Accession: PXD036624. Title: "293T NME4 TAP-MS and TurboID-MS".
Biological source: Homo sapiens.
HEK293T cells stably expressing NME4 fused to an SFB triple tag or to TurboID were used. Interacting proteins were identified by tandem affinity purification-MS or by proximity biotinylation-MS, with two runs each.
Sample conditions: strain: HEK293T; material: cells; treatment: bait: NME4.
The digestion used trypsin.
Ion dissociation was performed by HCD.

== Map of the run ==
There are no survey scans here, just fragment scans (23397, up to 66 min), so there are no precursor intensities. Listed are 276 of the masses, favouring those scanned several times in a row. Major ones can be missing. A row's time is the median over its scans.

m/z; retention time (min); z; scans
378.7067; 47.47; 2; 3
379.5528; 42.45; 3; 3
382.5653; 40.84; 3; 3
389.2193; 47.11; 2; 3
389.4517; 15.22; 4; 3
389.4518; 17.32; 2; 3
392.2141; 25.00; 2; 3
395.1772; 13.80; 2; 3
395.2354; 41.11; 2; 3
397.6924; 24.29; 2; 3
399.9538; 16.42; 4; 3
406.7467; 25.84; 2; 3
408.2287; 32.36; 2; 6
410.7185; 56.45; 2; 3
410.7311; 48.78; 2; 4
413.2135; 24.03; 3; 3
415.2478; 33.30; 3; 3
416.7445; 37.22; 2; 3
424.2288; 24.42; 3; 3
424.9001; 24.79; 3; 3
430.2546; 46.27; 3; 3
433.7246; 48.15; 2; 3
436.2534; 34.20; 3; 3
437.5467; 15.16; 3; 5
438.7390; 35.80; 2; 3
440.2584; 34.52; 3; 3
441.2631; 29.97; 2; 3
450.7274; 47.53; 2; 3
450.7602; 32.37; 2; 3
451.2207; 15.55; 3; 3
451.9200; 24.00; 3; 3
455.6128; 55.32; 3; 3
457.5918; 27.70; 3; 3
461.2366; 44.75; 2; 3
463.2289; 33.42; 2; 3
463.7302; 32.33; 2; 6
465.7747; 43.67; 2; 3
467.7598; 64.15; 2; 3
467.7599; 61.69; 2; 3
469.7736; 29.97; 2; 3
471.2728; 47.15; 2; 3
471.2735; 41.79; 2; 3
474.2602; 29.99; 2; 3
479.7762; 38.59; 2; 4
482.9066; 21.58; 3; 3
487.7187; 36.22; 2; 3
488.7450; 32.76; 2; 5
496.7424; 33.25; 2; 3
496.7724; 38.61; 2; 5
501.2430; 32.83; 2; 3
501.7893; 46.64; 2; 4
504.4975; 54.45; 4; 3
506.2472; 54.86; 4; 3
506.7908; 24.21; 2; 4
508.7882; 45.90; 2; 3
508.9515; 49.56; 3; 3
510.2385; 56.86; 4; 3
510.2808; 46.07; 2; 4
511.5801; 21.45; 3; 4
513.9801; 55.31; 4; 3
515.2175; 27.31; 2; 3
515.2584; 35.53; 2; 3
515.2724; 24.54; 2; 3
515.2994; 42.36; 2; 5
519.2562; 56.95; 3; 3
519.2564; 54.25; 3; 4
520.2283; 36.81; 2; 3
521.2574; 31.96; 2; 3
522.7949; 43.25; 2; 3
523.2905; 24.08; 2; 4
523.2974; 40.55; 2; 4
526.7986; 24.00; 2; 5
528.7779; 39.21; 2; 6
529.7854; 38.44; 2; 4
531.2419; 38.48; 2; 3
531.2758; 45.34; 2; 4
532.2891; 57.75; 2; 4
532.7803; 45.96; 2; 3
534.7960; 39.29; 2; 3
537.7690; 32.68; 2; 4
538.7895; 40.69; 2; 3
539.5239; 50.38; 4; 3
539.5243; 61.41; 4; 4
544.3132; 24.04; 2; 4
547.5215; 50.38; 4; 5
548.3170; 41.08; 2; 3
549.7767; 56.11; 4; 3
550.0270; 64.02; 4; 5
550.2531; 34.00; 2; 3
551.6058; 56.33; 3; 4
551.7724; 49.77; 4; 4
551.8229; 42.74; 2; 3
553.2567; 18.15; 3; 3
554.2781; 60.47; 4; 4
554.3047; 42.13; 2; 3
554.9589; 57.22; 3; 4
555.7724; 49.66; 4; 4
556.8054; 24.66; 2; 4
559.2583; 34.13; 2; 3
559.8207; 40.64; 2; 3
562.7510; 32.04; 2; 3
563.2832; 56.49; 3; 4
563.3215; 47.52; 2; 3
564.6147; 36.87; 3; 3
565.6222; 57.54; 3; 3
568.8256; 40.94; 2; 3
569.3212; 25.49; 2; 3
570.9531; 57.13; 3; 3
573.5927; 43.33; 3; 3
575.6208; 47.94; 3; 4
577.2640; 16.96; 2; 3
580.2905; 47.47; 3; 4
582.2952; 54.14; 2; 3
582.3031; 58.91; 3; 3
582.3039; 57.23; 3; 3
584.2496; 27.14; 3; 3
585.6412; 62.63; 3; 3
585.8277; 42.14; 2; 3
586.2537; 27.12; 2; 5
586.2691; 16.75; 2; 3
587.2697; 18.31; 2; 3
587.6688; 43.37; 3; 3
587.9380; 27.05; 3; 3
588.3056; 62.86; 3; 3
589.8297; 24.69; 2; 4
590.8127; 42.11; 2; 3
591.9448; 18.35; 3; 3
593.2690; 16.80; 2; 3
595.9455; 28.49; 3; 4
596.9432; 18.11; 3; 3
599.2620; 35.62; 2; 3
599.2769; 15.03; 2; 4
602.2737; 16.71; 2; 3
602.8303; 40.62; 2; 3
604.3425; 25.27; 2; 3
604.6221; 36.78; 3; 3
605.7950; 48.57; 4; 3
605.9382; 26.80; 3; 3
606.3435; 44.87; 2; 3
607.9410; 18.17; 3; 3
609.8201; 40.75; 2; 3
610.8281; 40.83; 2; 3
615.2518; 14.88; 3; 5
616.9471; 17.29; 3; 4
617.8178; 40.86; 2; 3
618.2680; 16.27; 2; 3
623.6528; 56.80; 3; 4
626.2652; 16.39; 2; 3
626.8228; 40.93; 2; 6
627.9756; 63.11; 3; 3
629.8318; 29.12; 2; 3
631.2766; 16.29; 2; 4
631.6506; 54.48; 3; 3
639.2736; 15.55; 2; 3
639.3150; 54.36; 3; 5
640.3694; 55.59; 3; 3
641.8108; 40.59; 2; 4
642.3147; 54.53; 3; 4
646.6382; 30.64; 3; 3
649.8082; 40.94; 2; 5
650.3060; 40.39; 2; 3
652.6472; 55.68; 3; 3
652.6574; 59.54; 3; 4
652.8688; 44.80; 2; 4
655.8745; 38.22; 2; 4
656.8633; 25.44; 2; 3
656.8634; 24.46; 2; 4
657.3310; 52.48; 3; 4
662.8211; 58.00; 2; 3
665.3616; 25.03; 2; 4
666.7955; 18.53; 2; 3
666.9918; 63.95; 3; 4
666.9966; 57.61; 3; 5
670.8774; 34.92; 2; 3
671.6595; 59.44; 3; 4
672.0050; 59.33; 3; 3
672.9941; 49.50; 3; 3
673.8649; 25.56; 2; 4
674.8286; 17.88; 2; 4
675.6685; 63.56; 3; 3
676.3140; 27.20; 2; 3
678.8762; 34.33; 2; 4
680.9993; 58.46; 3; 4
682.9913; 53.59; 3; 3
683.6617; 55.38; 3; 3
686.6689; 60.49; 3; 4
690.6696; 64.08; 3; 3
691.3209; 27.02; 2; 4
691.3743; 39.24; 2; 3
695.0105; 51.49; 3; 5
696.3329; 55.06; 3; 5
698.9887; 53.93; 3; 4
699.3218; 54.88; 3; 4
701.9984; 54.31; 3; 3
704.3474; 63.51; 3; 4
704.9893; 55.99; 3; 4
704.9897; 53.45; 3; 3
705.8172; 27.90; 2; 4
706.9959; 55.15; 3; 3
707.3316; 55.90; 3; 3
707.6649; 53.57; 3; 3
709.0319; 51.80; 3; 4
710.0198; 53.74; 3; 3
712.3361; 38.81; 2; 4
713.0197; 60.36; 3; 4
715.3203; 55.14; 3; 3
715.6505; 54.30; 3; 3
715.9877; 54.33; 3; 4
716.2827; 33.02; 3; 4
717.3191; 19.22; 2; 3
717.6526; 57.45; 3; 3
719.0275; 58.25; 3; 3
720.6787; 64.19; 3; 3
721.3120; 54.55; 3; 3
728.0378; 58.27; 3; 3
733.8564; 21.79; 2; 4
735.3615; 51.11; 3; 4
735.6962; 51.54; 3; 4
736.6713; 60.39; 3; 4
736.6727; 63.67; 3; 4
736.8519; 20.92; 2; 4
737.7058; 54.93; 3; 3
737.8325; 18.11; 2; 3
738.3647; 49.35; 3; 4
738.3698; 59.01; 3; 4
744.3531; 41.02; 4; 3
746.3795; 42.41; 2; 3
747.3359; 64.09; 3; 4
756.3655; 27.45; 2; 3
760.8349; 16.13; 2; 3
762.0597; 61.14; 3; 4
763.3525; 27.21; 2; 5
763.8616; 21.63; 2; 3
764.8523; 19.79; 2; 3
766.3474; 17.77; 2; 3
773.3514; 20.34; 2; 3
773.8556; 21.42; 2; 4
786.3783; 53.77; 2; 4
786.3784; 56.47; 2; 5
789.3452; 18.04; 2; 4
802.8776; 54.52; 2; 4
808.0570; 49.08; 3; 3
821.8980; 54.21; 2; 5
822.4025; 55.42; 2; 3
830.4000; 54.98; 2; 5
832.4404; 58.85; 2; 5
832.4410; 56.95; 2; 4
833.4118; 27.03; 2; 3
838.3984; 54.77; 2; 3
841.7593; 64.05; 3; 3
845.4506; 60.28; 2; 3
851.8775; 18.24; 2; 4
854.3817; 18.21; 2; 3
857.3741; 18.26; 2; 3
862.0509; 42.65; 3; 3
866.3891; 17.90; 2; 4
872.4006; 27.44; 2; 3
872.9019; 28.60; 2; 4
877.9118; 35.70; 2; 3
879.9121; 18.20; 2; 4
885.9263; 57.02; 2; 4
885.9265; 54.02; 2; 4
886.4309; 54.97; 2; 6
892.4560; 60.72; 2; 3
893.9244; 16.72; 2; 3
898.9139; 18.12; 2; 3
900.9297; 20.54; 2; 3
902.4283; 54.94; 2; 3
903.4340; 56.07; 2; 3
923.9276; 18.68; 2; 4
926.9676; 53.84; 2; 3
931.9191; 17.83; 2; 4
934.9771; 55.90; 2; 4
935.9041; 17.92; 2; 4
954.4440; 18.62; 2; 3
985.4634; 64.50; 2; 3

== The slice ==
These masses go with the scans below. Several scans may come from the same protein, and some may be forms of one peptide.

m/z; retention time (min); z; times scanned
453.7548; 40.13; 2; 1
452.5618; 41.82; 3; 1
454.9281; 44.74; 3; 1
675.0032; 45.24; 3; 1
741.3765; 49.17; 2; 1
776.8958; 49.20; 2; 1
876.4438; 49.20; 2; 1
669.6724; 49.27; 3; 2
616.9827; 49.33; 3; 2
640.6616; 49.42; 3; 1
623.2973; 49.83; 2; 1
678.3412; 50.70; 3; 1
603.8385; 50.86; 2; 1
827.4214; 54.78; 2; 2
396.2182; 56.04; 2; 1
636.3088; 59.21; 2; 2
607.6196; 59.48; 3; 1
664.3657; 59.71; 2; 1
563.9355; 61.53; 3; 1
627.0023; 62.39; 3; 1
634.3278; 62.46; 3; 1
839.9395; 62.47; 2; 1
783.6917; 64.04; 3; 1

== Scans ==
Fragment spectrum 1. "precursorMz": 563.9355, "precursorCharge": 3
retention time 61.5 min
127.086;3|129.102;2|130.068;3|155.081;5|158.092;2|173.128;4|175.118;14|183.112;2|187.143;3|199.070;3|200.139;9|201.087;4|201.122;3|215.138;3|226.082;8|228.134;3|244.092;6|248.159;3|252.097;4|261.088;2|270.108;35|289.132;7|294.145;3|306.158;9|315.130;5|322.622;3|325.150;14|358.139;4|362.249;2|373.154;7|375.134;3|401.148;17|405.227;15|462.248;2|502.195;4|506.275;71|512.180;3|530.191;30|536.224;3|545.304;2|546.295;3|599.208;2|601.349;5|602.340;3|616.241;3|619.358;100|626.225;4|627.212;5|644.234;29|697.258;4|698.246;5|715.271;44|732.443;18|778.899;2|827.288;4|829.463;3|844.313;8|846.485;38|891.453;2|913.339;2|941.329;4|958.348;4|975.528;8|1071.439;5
Candidate: [+26.0157]-AGDMENAENILTVMR
P(correct): 85%
Alternatives: another sequence or form (15%)
Ions assigned:
y5+: 619.358
y4+: 506.275
b7+: 715.271
y7+: 846.485
b3+: 270.108
b5+: 530.191
b6+: 644.234
y6+: 732.443
b4+: 401.148
y3+: 405.227
y1+: 175.118
internal NI-CO: 200.139
y2+: 306.158
internal EN-H2O: 226.082
y8+: 975.528
b8+: 844.313
y2-NH3+: 289.132
a4+: 373.154
internal EN: 244.092
internal ENA: 315.130
b2+: 155.081
b10+: 1071.439
b7-NH3+: 698.246
y5-H2O+: 601.349
b6-NH3+: 627.212
b9-NH3+: 941.329
b7-H2O+: 697.258
b8-NH3+: 827.288
b3-H2O+: 252.097
b9+: 958.348
a5+: 502.195
internal AE: 201.087
internal TV-CO: 173.128
b6-H2O+: 626.225
y7-NH3+: 829.463
b5-H2O+: 512.180
internal LT-CO: 187.143
a2+: 127.086
internal NI: 228.134
a6+: 616.241
internal TV: 201.122
internal LT: 215.138
internal MEN: 375.134
y1-NH3+: 158.092
internal ME: 261.088
internal TV-H2O: 183.112

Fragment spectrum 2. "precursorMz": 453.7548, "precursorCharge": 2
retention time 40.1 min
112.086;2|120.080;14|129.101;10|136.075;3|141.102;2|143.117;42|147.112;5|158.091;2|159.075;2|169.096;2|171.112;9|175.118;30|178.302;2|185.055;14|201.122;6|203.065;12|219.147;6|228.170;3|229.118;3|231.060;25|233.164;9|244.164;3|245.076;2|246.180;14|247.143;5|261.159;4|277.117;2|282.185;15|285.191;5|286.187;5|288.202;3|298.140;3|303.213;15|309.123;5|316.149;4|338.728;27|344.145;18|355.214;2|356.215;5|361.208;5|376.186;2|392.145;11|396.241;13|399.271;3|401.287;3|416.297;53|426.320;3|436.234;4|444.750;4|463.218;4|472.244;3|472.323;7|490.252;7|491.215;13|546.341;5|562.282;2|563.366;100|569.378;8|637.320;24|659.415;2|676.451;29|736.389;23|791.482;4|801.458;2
Candidate: DDLFLKR
P(correct): 99%
Alternatives: none found
Ions assigned:
y4+: 563.366
y3+: 416.297
y1+: 175.118
y5+: 676.451
y5++: 338.728
b2+: 231.060
b3+: 344.145
y2+: 303.213
y4++: 282.185
imm. F: 120.080
y6++: 396.241
b4+: 491.215
a2+: 203.065
internal LF-CO: 233.164
internal DL-CO: 201.122
y2-NH3+: 286.187
y4-NH3+: 546.341
y6+: 791.482
prec-H2O++: 444.750
internal LF: 261.159
a3+: 316.149
a4+: 463.218
y3-NH3+: 399.271
internal DL: 229.118
y1-NH3+: 158.091
imm. R-NH3: 112.086
internal DLF: 376.186
y5-NH3+: 659.415

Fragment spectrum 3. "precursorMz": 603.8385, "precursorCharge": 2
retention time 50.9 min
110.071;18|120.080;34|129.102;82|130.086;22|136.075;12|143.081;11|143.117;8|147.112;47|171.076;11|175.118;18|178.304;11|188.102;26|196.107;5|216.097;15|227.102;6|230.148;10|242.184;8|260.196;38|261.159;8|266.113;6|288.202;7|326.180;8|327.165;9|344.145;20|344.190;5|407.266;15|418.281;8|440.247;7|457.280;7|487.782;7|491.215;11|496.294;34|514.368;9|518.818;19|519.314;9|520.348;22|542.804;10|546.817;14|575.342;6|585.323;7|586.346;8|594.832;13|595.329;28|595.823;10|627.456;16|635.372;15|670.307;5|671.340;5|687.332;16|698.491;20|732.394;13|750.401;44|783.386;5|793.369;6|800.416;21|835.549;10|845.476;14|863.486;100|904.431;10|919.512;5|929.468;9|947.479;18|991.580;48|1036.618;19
Candidate: NTKLDDLFLK
P(correct): 99%
Alternatives: none found
Ions assigned:
y7+: 863.486
y1-H2O+: 129.102
y8+: 991.580
y1+: 147.112
y6+: 750.401
y2+: 260.196
imm. F: 120.080
y8++: 496.294
prec-NH3++: 595.329
a2+: 188.102
y1-NH3+: 130.086
y4+: 520.348
b7+: 800.416
internal LDD: 344.145
b8+: 947.479
b6+: 687.332
y3+: 407.266
y5+: 635.372
b2+: 216.097
y9++: 546.817
y7-H2O+: 845.476
y6-H2O+: 732.394
prec-H2O++: 594.832
internal DDLF: 491.215
internal TK: 230.148
b8-H2O+: 929.468
b3-NH3+: 327.165
b3-H2O+: 326.180
internal LF: 261.159
y2-H2O+: 242.184
y8-NH3++: 487.782
b4-NH3+: 440.247
b4+: 457.280
b6-NH3+: 670.307
b7-NH3+: 783.386
b3+: 344.190

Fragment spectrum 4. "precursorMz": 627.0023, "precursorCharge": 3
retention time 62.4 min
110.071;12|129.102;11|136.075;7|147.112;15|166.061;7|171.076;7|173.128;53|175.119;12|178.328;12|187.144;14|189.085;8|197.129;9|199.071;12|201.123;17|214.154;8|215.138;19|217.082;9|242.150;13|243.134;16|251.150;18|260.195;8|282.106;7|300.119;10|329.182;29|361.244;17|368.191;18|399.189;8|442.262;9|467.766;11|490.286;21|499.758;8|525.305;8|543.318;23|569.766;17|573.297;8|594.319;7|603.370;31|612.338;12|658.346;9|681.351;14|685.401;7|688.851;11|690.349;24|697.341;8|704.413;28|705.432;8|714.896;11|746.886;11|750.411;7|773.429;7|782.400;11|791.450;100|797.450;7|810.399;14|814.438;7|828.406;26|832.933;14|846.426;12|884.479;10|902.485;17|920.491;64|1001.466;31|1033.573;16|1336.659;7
Candidate: TVQLTSSELESTLETLK
P(correct): 99%
Alternatives: none found
Ions assigned:
y7+: 791.450
y8+: 920.491
a2+: 173.128
y5+: 603.370
b3+: 329.182
y6+: 704.413
b8-H2O+: 828.406
b5+: 543.318
y4+: 490.286
internal LT: 215.138
y3+: 361.244
b2+: 201.123
y8-H2O+: 902.485
internal EL: 243.134
y9+: 1033.573
y1+: 147.112
internal LT-CO: 187.144
internal QL: 242.150
b6-H2O+: 612.338
internal SE-H2O: 199.071
b8+: 846.426
y1-H2O+: 129.102
internal SE: 217.082
b4+: 442.262
internal LT-H2O: 197.129
y10-NH3++: 573.297
internal TS: 189.085
internal QL-CO: 214.154
b5-H2O+: 525.305
y2+: 260.195
y7-H2O+: 773.429
internal TS-H2O: 171.076

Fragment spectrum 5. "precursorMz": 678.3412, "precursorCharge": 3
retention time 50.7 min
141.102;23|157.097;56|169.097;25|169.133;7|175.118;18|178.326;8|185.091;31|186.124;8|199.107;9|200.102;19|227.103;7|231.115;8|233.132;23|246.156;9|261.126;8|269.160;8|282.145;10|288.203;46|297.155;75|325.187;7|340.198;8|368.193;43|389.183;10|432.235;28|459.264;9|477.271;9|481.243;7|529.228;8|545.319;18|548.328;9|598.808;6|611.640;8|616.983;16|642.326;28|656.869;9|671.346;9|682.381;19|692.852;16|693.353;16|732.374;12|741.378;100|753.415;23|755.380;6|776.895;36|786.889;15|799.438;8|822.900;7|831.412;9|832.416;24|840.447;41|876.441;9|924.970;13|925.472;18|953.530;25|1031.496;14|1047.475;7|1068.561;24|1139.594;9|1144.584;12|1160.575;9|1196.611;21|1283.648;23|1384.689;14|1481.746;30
Candidate: [+26.0157]-SAPAQAPTSGADLSAHLWAR
P(correct): 80%
Alternatives: another sequence or form (20%)
Ions assigned:
y14++: 741.378
internal PAQ: 297.155
a2+: 157.097
internal APAQ: 368.193
y7+: 840.447
y15++: 776.895
b2+: 185.091
y14+: 1481.746
y3+: 432.235
y12++: 642.326
y8+: 953.530
internal AP: 169.097
y9+: 1068.561
y16-NH3++: 832.416
internal AP-CO: 141.102
y12+: 1283.648
y6+: 753.415
y11+: 1196.611
y5+: 682.381
internal AQ: 200.102
y1+: 175.118
y4+: 545.319
y18++ 13C: 925.472
y18+++: 616.983
y13++ 13C: 693.353
y13++: 692.852
y13+: 1384.689
y18++: 924.970
b3+: 282.145
y8++: 477.271
y10+: 1139.594
y2+: 246.156
y17++: 876.441
internal PT: 199.107
internal PTSGAD: 529.228
b5+: 481.243
y11++: 598.808

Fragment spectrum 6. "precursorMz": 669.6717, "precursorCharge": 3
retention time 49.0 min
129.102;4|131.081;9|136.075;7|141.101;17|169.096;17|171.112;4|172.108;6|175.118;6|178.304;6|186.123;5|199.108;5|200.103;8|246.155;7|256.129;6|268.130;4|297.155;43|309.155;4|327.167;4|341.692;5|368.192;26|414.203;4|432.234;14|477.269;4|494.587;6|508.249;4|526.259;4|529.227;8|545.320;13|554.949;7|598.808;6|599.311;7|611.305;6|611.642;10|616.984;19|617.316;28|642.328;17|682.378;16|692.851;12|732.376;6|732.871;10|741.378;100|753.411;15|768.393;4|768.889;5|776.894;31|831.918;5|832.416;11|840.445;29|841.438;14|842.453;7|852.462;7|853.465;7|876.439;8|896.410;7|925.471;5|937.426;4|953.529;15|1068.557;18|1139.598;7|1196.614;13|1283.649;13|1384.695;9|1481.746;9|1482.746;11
Candidate: SAPAQAPTSGADLSAHLWAR
P(correct): 99%
Alternatives: none found
Ions assigned:
y14++: 741.378
internal PAQ: 297.155
y15++: 776.894
y7+: 840.445
y18+++ 13C: 617.316
internal APAQ: 368.192
y18+++: 616.984
y9+: 1068.557
y12++: 642.328
internal AP-CO: 141.101
internal AP: 169.096
y5+: 682.378
y6+: 753.411
y8+: 953.529
y3+: 432.234
y4+: 545.320
y12+: 1283.649
y11+: 1196.614
y13++: 692.851
y16-NH3++: 832.416
y14+ 13C: 1482.746
y14+: 1481.746
y13+: 1384.695
a2+: 131.081
y17++: 876.439
internal AQ: 200.103
internal PTSGAD: 529.227
y10+: 1139.598
y11++ 13C: 599.311
y2+: 246.155
internal AQ-CO: 172.108
b3+: 256.129
y11++: 598.808
y1+: 175.118
y14-H2O++: 732.376
y16-H2O++: 831.918
y5++: 341.692
internal PT: 199.108
b6-H2O+: 508.249
b4+: 327.167
b6+: 526.259
b4-H2O+: 309.155
internal PT-CO: 171.112
y8++: 477.269

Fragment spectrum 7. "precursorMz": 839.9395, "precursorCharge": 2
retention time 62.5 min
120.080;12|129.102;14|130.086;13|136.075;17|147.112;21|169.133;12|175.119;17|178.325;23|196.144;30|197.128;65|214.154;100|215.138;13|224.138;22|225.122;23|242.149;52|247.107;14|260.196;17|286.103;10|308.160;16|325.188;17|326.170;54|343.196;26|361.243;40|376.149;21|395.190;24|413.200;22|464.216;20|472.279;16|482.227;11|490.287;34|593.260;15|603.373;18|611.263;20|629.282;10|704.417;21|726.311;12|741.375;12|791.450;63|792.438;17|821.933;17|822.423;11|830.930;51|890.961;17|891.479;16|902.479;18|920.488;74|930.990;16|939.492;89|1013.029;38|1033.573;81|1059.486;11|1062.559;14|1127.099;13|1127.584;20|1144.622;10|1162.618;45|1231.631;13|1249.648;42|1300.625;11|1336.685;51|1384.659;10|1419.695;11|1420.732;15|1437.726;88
Against scan 4, the neutral mass is about 200.12 Da lighter. Shared peaks include scan 4's y2+, y3+, y4+, y5+, y6+, y7+, y8+ and y9+. Shifted by that mass: that scan's b4+ to 242.149 (b2+ here), b5+ to 343.196 (b3+ here).
Candidate: QLTSSELESTLETLK
P(correct): 99%
Alternatives: none found
Ions assigned:
a2+: 214.154
y13+: 1437.726
y9+: 1033.573
y8+: 920.488
internal LT-H2O: 197.128
y7+: 791.450
b3-NH3+: 326.170
b2+: 242.149
prec-H2O++: 830.930
y12+: 1336.685
y10+: 1162.618
y11+: 1249.648
y3+: 361.243
y4+: 490.287
b3+: 343.196
b2-NH3+: 225.122
b2-H2O+: 224.138
b4-NH3+: 413.200
y6+: 704.417
y1+: 147.112
y5+: 603.373
y8-H2O+: 902.479
y2+: 260.196
b3-H2O+: 325.188
y4-H2O+: 472.279
y1-H2O+: 129.102
y11-H2O+: 1231.631
internal LT: 215.138
y1-NH3+: 130.086
b7-H2O+: 741.375
b10-NH3+: 1059.486
b12-H2O+: 1300.625
b6-NH3+: 629.282

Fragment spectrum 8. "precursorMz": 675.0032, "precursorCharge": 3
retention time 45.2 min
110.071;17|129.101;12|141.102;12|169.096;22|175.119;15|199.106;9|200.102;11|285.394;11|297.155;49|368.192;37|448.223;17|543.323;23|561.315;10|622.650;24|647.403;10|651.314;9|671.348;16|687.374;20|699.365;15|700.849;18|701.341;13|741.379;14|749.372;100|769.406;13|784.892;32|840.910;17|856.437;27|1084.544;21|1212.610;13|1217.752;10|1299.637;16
Relative to scan 6, the neutral mass is about 15.99 Da heavier. The peaks in common include that scan's y1+. Moved by the same mass: scan 6's y3+ to 448.223, y4+ to 561.315, y6+ to 769.406, y7+ to 856.437, y9+ to 1084.544.
Candidate: SAPAQAPTSGADLSAHLW[+15.9949]AR
P(correct): 70%
Alternatives: another sequence or form (30%)
Ions assigned:
y14++: 749.372
internal PAQ: 297.155
internal APAQ: 368.192
y15++: 784.892
y7+: 856.437
internal AP: 169.096
y9+: 1084.544
y13++: 700.849
y3+: 448.223
imm. H: 110.071
y12+: 1299.637
y1+: 175.119
y6+: 769.406
y11+: 1212.610
internal AP-CO: 141.102
internal AQ: 200.102
y4+: 561.315
internal PT: 199.106

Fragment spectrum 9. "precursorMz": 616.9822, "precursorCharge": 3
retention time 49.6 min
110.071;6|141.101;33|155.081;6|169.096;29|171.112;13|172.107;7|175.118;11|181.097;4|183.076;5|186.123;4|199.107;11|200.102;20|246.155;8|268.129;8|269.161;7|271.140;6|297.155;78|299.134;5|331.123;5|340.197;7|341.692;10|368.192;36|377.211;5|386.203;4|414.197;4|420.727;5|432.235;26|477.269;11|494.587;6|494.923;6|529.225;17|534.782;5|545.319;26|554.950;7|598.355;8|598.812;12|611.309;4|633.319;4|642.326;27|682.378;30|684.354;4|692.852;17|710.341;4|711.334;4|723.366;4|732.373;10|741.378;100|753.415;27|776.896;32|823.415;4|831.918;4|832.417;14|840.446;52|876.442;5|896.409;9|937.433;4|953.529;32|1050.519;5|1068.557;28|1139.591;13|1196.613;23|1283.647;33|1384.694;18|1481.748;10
Against scan 6, this peptide measures about 158.07 Da lighter. The peaks in common include scan 6's y12+, y12++, y13+, y13++, y14+, y14++, y15++ and y17++. Shifted by that mass: that scan's b4+ to 169.096 (b2+ here), b6+ to 368.192 (b4+ here).
Candidate: PAQAPTSGADLSAHLWAR
P(correct): 99%
Alternatives: none found
Ions assigned:
y14++: 741.378
b3+: 297.155
y7+: 840.446
b4+: 368.192
a2+: 141.101
y12+: 1283.647
y8+: 953.529
y15++: 776.896
y5+: 682.378
b2+: 169.096
y9+: 1068.557
y12++: 642.326
y6+: 753.415
y4+: 545.319
y3+: 432.235
y11+: 1196.613
internal AQ: 200.102
y13+: 1384.694
y13++: 692.852
internal PTSGAD: 529.225
y16-NH3++: 832.417
internal PT-CO: 171.112
y10+: 1139.591
y11++: 598.812
y1+: 175.118
y8++: 477.269
internal PT: 199.107
y14+: 1481.748
y14-H2O++: 732.373
y5++: 341.692
b10+: 896.409
y2+: 246.155
a4+: 340.197
a3+: 269.161
internal AQ-CO: 172.107
imm. H: 110.071
internal AQA: 271.140
internal SGAD: 331.123
y9++: 534.782
y17++: 876.442
y6++: 377.211
y7++: 420.727
y16-H2O++: 831.918
internal PT-H2O: 181.097
y7-NH3+: 823.415
y12-H2O++: 633.319
internal PTSGA: 414.197
prec-NH3+++: 611.309
b8+: 710.341

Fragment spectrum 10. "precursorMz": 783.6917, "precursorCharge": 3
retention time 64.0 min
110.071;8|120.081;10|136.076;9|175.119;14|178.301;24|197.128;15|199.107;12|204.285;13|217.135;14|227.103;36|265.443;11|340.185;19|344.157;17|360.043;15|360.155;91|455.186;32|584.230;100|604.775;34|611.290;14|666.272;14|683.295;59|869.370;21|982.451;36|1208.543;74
Candidate: [+26.0157]-EGNQEVPFDVPELWYEDEK
P(correct): 40%
Alternatives: another sequence or form (60%)
Ions assigned:
b5+: 584.230
internal PFD: 360.155
y9+: 1208.543
b6+: 683.295
internal PE: 227.103
y7+: 982.451
y9++: 604.775
b4+: 455.186
y6+: 869.370
internal PEL: 340.185
internal VP: 197.128
b6-NH3+: 666.272
internal PE-CO: 199.107
imm. F: 120.081
imm. Y: 136.076

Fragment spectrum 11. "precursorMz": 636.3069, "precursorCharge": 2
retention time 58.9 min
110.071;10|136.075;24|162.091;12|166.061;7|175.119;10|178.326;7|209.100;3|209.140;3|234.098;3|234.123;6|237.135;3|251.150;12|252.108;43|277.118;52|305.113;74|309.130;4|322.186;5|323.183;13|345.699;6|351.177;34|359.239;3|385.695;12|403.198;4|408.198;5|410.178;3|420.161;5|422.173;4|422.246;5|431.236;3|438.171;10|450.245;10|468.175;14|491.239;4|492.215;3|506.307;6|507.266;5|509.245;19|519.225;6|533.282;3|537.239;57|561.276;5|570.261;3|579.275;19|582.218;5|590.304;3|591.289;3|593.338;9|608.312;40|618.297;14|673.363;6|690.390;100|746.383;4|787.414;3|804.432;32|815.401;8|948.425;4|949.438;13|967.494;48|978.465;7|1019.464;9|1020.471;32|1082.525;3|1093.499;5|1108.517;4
Candidate: [+26.0157]-YDYNPSFAIR
P(correct): 90%
Alternatives: none found
Ions assigned:
y6+: 690.390
b2+: 305.113
a2+: 277.118
y8+: 967.494
y7+: 804.432
imm. Y: 136.075
b3+: 468.175
a1+: 162.091
y1+: 175.119
y5+: 593.338
y6++: 345.699
y6-NH3+: 673.363
y4+: 506.307
b4+: 582.218
internal PSFA: 403.198
y9+: 1082.525
y7-NH3+: 787.414
y3+: 359.239

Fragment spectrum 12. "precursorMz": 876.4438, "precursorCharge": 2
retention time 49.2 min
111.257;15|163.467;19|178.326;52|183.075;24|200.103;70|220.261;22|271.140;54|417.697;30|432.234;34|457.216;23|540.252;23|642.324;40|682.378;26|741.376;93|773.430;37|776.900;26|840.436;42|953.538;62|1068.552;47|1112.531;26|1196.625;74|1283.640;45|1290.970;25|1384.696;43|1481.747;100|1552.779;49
Relative to scan 9, this peptide measures about 97.05 Da lighter. Recurring here: that scan's y9+, y11+, y12+, y12++, y13+, y14+, y14++ and y15++. Moved by the same mass: that scan's b3+ to 200.103 (b2+ here), b4+ to 271.140 (b3+ here).
Candidate: AQAPTSGADLSAHLWAR
P(correct): 99%
Alternatives: none found
Ions assigned:
y14+: 1481.747
y14++: 741.376
y11+: 1196.625
b2+: 200.103
y8+: 953.538
b3+: 271.140
y15+: 1552.779
y9+: 1068.552
y12+: 1283.640
y13+: 1384.696
y7+: 840.436
y12++: 642.324
y3+: 432.234
y15++: 776.900
y5+: 682.378
b2-NH3+: 183.075

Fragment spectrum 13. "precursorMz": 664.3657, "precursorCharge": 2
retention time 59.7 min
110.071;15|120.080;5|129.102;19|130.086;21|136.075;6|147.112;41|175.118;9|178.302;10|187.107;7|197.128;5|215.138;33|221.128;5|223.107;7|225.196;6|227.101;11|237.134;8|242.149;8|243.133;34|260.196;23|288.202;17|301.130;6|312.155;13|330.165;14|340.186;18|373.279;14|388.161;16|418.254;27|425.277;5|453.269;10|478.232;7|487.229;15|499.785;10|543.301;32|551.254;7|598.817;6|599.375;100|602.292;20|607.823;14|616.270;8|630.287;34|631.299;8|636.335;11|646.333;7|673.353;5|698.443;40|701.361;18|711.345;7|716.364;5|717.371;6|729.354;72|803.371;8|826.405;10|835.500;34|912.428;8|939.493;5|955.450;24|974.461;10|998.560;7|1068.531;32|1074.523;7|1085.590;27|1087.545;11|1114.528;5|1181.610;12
Candidate: LESYHVPELIK
P(correct): 99%
Alternatives: none found
Ions assigned:
y5+: 599.375
b6+: 729.354
y1+: 147.112
y6+: 698.443
y7+: 835.500
b5+: 630.287
b2+: 243.133
a2+: 215.138
b9+: 1068.531
y9++: 543.301
y9+: 1085.590
y7++: 418.254
b8+: 955.450
y2+: 260.196
y1-NH3+: 130.086
a5+: 602.292
y1-H2O+: 129.102
a6+: 701.361
internal PEL: 340.186
internal SYH: 388.161
imm. H: 110.071
internal SYHV: 487.229
y3+: 373.279
y10++: 607.823
b3+: 330.165
b3-H2O+: 312.155
b10+: 1181.610
internal PE: 227.101
b7+: 826.405
y8++: 499.785
internal PELI: 453.269
internal HV: 237.134
y8+: 998.560
b8++: 478.232
b6-H2O+: 711.345
y10-H2O++: 598.817
imm. Y: 136.075
internal YH: 301.130
internal VP: 197.128

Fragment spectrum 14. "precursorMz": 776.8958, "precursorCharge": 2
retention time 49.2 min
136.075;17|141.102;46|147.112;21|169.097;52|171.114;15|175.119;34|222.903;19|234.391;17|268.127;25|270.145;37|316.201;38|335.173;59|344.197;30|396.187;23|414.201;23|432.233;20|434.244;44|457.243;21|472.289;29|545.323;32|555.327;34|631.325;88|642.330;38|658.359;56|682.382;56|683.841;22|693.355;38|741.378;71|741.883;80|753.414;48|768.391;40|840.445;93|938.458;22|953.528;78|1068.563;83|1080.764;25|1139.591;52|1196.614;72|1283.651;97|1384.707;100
Compared with scan 12, this peptide measures about 199.10 Da lighter. The peaks in common include scan 12's y7+, y8+, y9+, y11+, y12+, y12++, y13+ and y14++.
Candidate: APTSGADLSAHLWAR
P(correct): 99%
Alternatives: none found
Ions assigned:
y13+: 1384.707
y12+: 1283.651
y7+: 840.445
y9+: 1068.563
y14++ 13C: 741.883
y8+: 953.528
y11+: 1196.614
y14++: 741.378
y5+: 682.382
b2+: 169.097
y10+: 1139.591
y6+: 753.414
a2+: 141.102
prec-NH3++: 768.391
y12++: 642.330
b3+: 270.145
y1+: 175.119
y4+: 545.323
b5-H2O+: 396.187
b5+: 414.201
y13-H2O++: 683.841
y3+: 432.233

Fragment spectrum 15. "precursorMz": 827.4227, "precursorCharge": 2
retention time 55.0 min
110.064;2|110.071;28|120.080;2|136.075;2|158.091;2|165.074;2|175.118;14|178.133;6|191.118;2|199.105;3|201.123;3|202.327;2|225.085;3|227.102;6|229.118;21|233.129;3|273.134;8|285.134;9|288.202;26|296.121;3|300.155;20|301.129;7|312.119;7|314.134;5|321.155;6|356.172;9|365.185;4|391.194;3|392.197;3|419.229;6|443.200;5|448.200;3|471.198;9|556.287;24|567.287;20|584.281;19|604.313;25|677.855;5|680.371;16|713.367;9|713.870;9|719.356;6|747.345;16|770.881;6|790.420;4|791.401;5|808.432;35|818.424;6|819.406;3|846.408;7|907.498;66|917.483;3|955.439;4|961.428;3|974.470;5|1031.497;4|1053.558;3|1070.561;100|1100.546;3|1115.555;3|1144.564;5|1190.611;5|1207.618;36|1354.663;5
Candidate: IDAFHYVQLGTAYR
P(correct): 99%
Alternatives: none found
Ions assigned:
y9+: 1070.561
y8+: 907.498
y10+: 1207.618
y7+: 808.432
imm. H: 110.071
y10++: 604.313
a5+: 556.287
b2+: 229.118
b3+: 300.155
y5+: 567.287
b5+: 584.281
b6+: 747.345
y6+: 680.371
y1+: 175.118
internal AFH: 356.172
y12++ 13C: 713.870
internal DAFH: 471.198
internal FH: 285.134
y12++: 713.367
internal HY-CO: 273.134
b7+: 846.408
internal HY: 301.129
y13++: 770.881
y2-NH3+: 321.155
prec-H2O++: 818.424
b8+: 974.470
y7-NH3+: 791.401
y7-H2O+: 790.420
internal FHY: 448.200
a2+: 201.123
internal YVQ: 391.194
imm. Y: 136.075
imm. F: 120.080
y1-NH3+: 158.091

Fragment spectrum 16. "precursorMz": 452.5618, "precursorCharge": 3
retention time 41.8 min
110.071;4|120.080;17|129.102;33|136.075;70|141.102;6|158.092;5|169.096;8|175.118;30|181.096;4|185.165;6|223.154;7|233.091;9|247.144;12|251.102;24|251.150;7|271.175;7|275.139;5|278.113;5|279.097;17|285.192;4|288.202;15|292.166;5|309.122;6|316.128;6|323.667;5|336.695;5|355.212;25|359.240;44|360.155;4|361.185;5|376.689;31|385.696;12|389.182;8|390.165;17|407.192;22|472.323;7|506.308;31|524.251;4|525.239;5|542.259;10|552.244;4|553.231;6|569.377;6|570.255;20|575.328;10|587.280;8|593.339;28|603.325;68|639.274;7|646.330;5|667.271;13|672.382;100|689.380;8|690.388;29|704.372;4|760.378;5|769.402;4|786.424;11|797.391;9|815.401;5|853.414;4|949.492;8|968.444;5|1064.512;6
Candidate: no confident match

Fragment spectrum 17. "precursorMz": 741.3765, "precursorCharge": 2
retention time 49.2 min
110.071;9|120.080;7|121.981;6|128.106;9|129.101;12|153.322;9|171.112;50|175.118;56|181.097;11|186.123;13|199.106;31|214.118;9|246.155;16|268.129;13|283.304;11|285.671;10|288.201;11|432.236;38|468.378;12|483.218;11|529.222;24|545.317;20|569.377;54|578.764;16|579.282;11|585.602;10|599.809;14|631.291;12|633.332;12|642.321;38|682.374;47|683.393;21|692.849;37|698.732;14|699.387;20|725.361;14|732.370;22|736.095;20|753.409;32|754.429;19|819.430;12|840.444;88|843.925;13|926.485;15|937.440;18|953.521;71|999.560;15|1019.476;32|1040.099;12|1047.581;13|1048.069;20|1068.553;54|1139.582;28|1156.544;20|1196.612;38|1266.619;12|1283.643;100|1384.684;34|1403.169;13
Relative to scan 14, this peptide measures about 71.04 Da lighter. Recurring here: scan 14's y7+, y8+, y9+, y10+, y11+, y12+, y12++ and y13+. Moved by the same mass: that scan's b3+ to 199.106 (b2+ here).
Candidate: PTSGADLSAHLWAR
P(correct): 99%
Alternatives: none found
Ions assigned:
y12+: 1283.643
y7+: 840.444
y8+: 953.521
y1+: 175.118
y9+: 1068.553
a2+: 171.112
y5+: 682.374
y12++: 642.321
y11+: 1196.612
y3+: 432.236
y13++: 692.849
y13+: 1384.684
y6+: 753.409
b2+: 199.106
y10+: 1139.582
b6+: 529.222
prec-H2O++: 732.370
y4+: 545.317
b10+: 937.440
y2+: 246.155
b3-H2O+: 268.129
y12-NH3+: 1266.619
b2-H2O+: 181.097
imm. H: 110.071

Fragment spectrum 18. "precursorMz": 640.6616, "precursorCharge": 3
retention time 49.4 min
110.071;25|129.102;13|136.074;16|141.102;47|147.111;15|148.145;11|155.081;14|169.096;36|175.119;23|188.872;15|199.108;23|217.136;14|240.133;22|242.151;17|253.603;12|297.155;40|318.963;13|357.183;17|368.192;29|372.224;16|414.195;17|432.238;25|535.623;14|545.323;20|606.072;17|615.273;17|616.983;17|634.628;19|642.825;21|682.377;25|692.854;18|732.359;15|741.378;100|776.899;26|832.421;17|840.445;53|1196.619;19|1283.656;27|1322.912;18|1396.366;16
Compared with scan 9, this peptide measures about 71.04 Da heavier. Recurring here: that scan's y4+, y5+, y7+, y11+, y12+, y13++, y14++ and y15++. Moved by the same mass: that scan's b2+ to 240.133 (b3+ here), b3+ to 368.192 (b4+ here).
Candidate: APAQAPTSGADLSAHLWAR
P(correct): 99%
Alternatives: none found
Ions assigned:
y14++: 741.378
y7+: 840.445
a2+: 141.102
internal PAQ: 297.155
b2+: 169.096
b4+: 368.192
y12+: 1283.656
y15++: 776.899
y3+: 432.238
y5+: 682.377
imm. H: 110.071
internal PT: 199.108
y1+: 175.119
b3+: 240.133
y4+: 545.323
y11+: 1196.619
y13++: 692.854
internal PTSGA: 414.195
y16-NH3++: 832.421
y18+++: 616.983
y14-H2O++: 732.359

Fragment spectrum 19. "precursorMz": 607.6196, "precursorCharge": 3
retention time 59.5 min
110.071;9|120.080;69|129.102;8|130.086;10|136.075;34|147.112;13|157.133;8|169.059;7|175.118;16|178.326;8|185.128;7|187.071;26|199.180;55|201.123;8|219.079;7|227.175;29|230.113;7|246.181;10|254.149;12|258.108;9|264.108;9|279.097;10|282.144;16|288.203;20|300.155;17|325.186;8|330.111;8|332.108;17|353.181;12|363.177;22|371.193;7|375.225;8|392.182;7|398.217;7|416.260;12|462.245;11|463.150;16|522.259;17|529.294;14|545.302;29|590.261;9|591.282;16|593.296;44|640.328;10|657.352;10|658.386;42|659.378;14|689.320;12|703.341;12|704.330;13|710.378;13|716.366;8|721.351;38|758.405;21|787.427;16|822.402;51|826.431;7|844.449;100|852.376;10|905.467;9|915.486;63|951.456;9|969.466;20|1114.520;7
Candidate: LLMSEDYFTQAM[+15.9949]EVK
P(correct): 99%
Alternatives: none found
Ions assigned:
imm. F: 120.080
a2+: 199.180
y7+: 822.402
y5+: 593.296
y6+: 721.351
imm. Y: 136.075
b2+: 227.175
y7-CH4SO+: 758.405
y8+: 969.466
y4+: 522.259
internal SED: 332.108
internal MSED: 463.150
y5-CH4SO+: 529.294
y6-NH3+: 704.330
y1+: 147.112
b6+: 689.320
y6-H2O+: 703.341
y1-NH3+: 130.086
y2+: 246.181
b7+: 852.376
y6-CH4SO+: 657.352
y8-CH4SO+: 905.467
y8-H2O+: 951.456
y1-H2O+: 129.102
y3+: 375.225
y9-H2O+: 1114.520

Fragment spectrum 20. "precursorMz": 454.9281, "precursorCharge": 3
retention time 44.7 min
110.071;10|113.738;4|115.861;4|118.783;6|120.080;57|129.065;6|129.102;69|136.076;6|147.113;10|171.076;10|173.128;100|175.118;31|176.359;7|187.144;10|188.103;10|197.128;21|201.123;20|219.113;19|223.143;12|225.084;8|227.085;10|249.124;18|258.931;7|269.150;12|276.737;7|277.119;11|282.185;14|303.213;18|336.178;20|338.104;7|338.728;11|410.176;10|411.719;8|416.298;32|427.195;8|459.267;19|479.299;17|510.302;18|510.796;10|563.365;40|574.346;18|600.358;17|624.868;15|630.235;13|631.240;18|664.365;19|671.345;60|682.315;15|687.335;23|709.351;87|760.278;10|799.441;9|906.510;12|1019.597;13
Compared with scan 3, the neutral mass is about 156.10 Da heavier. Recurring here: that scan's b6+. Shifted by that mass: scan 3's y1+ to 303.213 (y2+ here), y2+ to 416.298 (y3+ here), y3+ to 563.365 (y4+ here), y6+ to 906.510 (y7+ here), y7+ to 1019.597 (y8+ here).
Candidate: NTKLDDLFLKR
P(correct): 99%
Alternatives: none found
Ions assigned:
imm. F: 120.080
y4+: 563.365
y3+: 416.298
y1+: 175.118
b6+: 687.335
y2+: 303.213
y8++: 510.302
y9++: 574.346
y10++: 624.868
y4++: 282.185
y8+: 1019.597
y7+: 906.510
y5++: 338.728
a2+: 188.103

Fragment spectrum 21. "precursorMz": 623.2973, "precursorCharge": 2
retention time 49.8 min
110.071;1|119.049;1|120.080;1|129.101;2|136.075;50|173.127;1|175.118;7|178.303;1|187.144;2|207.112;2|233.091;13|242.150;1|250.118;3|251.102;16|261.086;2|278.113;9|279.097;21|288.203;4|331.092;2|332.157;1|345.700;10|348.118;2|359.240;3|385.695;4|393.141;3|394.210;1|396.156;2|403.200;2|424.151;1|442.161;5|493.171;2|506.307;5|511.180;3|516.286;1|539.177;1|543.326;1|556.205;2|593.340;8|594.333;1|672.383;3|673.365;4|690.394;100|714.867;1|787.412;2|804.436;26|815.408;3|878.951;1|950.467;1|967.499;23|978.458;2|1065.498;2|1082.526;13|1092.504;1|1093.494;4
Against scan 11, this peptide measures about 26.02 Da lighter. Shared peaks include that scan's y3+, y4+, y5+, y6+, y6++, y7+, y8+ and y9+. Shifted by that mass: scan 11's b2+ to 279.097, b3+ to 442.161, b4+ to 556.205.
Candidate: YDYNPSFAIR
P(correct): 99%
Alternatives: none found
Ions assigned:
y6+: 690.394
imm. Y: 136.075
y7+: 804.436
y8+: 967.499
b2+: 279.097
a2+: 251.102
y9+: 1082.526
y6++: 345.700
internal YN: 278.113
y5+: 593.340
y1+: 175.118
y4+: 506.307
b3+: 442.161
y2+: 288.203
y6-NH3+: 673.365
y3+: 359.240
y6-H2O+: 672.383
internal DYN: 393.141
internal YN-CO: 250.118
b4+: 556.205
b2-H2O+: 261.086
internal PSFA: 403.200
y7-NH3+: 787.412
y9-NH3+: 1065.498
b4-NH3+: 539.177
imm. F: 120.080
b3-H2O+: 424.151
y8-NH3+: 950.467
y7-NH3++: 394.210
internal PSF: 332.157

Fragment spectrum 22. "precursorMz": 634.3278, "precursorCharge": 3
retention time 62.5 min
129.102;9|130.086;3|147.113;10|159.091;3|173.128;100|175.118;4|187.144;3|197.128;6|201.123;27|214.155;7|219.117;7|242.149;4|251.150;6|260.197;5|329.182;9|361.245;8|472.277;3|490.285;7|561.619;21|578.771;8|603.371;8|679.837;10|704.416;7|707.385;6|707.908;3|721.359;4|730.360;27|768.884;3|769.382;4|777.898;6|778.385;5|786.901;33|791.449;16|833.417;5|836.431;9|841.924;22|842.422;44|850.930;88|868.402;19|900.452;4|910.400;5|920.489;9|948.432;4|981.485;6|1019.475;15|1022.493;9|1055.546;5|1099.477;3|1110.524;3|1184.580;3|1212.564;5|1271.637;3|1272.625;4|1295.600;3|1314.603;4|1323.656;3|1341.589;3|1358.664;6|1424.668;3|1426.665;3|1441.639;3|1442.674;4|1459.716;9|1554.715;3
Against scan 4, the neutral mass is about 21.98 Da heavier. The peaks in common include that scan's y1+, y2+, y3+, y4+, y5+, y6+, y7+ and y8+. Moved by the same mass: that scan's b8+ to 868.402.
Candidate: TVQLTSSELESTLETLK with a sodium ion in place of a proton (+21.982 Da) (unlocalised)
P(correct): 90%
Alternatives: none found
Ions assigned:
a2+: 173.128
y15++: 850.930
y15-NH3++: 842.422
y14++: 786.901
y13++: 730.360
b2+: 201.123
y15-H2O++: 841.924
b8+: 868.402
y7+: 791.449
y12++: 679.837
y1+: 147.113
b3+: 329.182
y1-H2O+: 129.102
y13+: 1459.716
y8+: 920.489
y3+: 361.245
y5+: 603.371
y6+: 704.416
internal QL-CO: 214.155
y4+: 490.285
y12+: 1358.664
b9+: 981.485
y14-H2O++: 777.898
y2+: 260.197
y14-NH3++: 778.385
internal QL: 242.149
y13-H2O++: 721.359
y13-NH3+: 1442.674
y4-H2O+: 472.277
y1-NH3+: 130.086
b10+: 1110.524
y11+: 1271.637

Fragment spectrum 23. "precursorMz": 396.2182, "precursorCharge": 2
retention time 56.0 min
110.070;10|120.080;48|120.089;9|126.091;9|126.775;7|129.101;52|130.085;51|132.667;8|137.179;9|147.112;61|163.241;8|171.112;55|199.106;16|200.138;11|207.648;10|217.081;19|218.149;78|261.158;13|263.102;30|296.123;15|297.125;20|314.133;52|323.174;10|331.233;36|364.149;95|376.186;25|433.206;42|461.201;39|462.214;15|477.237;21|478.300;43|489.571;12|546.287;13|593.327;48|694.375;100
Candidate: PTDFLAK
P(correct): 99%
Alternatives: none found
Ions assigned:
y6+: 694.375
internal TDF: 364.149
y2+: 218.149
y1+: 147.112
a2+: 171.112
y1-H2O+: 129.101
b3+: 314.133
y1-NH3+: 130.085
y5+: 593.327
imm. F: 120.080
y4+: 478.300
a4+: 433.206
b4+: 461.201
y3+: 331.233
internal DF: 263.102
internal DFL: 376.186
internal TD: 217.081
b2+: 199.106
b3-H2O+: 296.123
internal FL: 261.158
y2-H2O+: 200.138

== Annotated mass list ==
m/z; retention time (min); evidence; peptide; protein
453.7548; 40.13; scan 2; DDLFLKR; LRPPRC
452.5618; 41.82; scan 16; unknown; -
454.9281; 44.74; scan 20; NTKLDDLFLKR; LRPPRC
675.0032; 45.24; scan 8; SAPAQAPTSGADLSAHLW[+15.9949]AR (uncertain); NT5DC2, if the peptide is right
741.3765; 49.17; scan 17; PTSGADLSAHLWAR; NT5DC2
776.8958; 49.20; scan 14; APTSGADLSAHLWAR; NT5DC2
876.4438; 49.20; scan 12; AQAPTSGADLSAHLWAR; NT5DC2
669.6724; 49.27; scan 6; SAPAQAPTSGADLSAHLWAR; NT5DC2
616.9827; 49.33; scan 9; PAQAPTSGADLSAHLWAR; NT5DC2
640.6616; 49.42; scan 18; APAQAPTSGADLSAHLWAR; NT5DC2
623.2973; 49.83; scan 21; YDYNPSFAIR; NT5DC2 (or a close relative)
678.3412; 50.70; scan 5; [+26.0157]-SAPAQAPTSGADLSAHLWAR (uncertain); NT5DC2, if the peptide is right
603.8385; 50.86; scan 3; NTKLDDLFLK; LRPPRC
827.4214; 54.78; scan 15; IDAFHYVQLGTAYR; NT5DC2 (or a close relative)
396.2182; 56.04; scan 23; PTDFLAK; LRPPRC
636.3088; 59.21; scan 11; [+26.0157]-YDYNPSFAIR; NT5DC2 (or a close relative)
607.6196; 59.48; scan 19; LLMSEDYFTQAM[+15.9949]EVK; LRPPRC
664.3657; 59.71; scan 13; LESYHVPELIK; LRPPRC
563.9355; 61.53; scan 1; [+26.0157]-AGDMENAENILTVMR; LRPPRC
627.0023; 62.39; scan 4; TVQLTSSELESTLETLK; LRPPRC
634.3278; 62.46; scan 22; TVQLTSSELESTLETLK + a sodium ion in place of a proton (+21.982 Da) (site open); LRPPRC
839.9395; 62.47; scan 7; QLTSSELESTLETLK; LRPPRC
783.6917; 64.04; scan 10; [+26.0157]-EGNQEVPFDVPELWYEDEK (only a guess); LRPPRC, if the peptide is right

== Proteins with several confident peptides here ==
- Scans 1, 2, 3, 4, 7, 13, 19, 20, 22 and 23: 9 peptides of Leucine-rich PPR motif-containing protein, mitochondrial (LRPPRC, P42704). These scans cover residues 181-187, 245-259, 630-640, 656-672, 1076-1090 and 1348-1358 of its 1394 residues. Scan 10 may belong here too.
- Scans 6, 9, 11, 12, 14, 15, 17, 18 and 21: 8 peptides of Isoform 2 of 5'-nucleotidase domain-containing protein 2 (NT5DC2, Q9H857-2). These scans cover residues 49-68, 147-156 and 170-183 of its 557 residues. 2 of the peptides could also come from a close relative. Scans 5 and 8 may belong here too.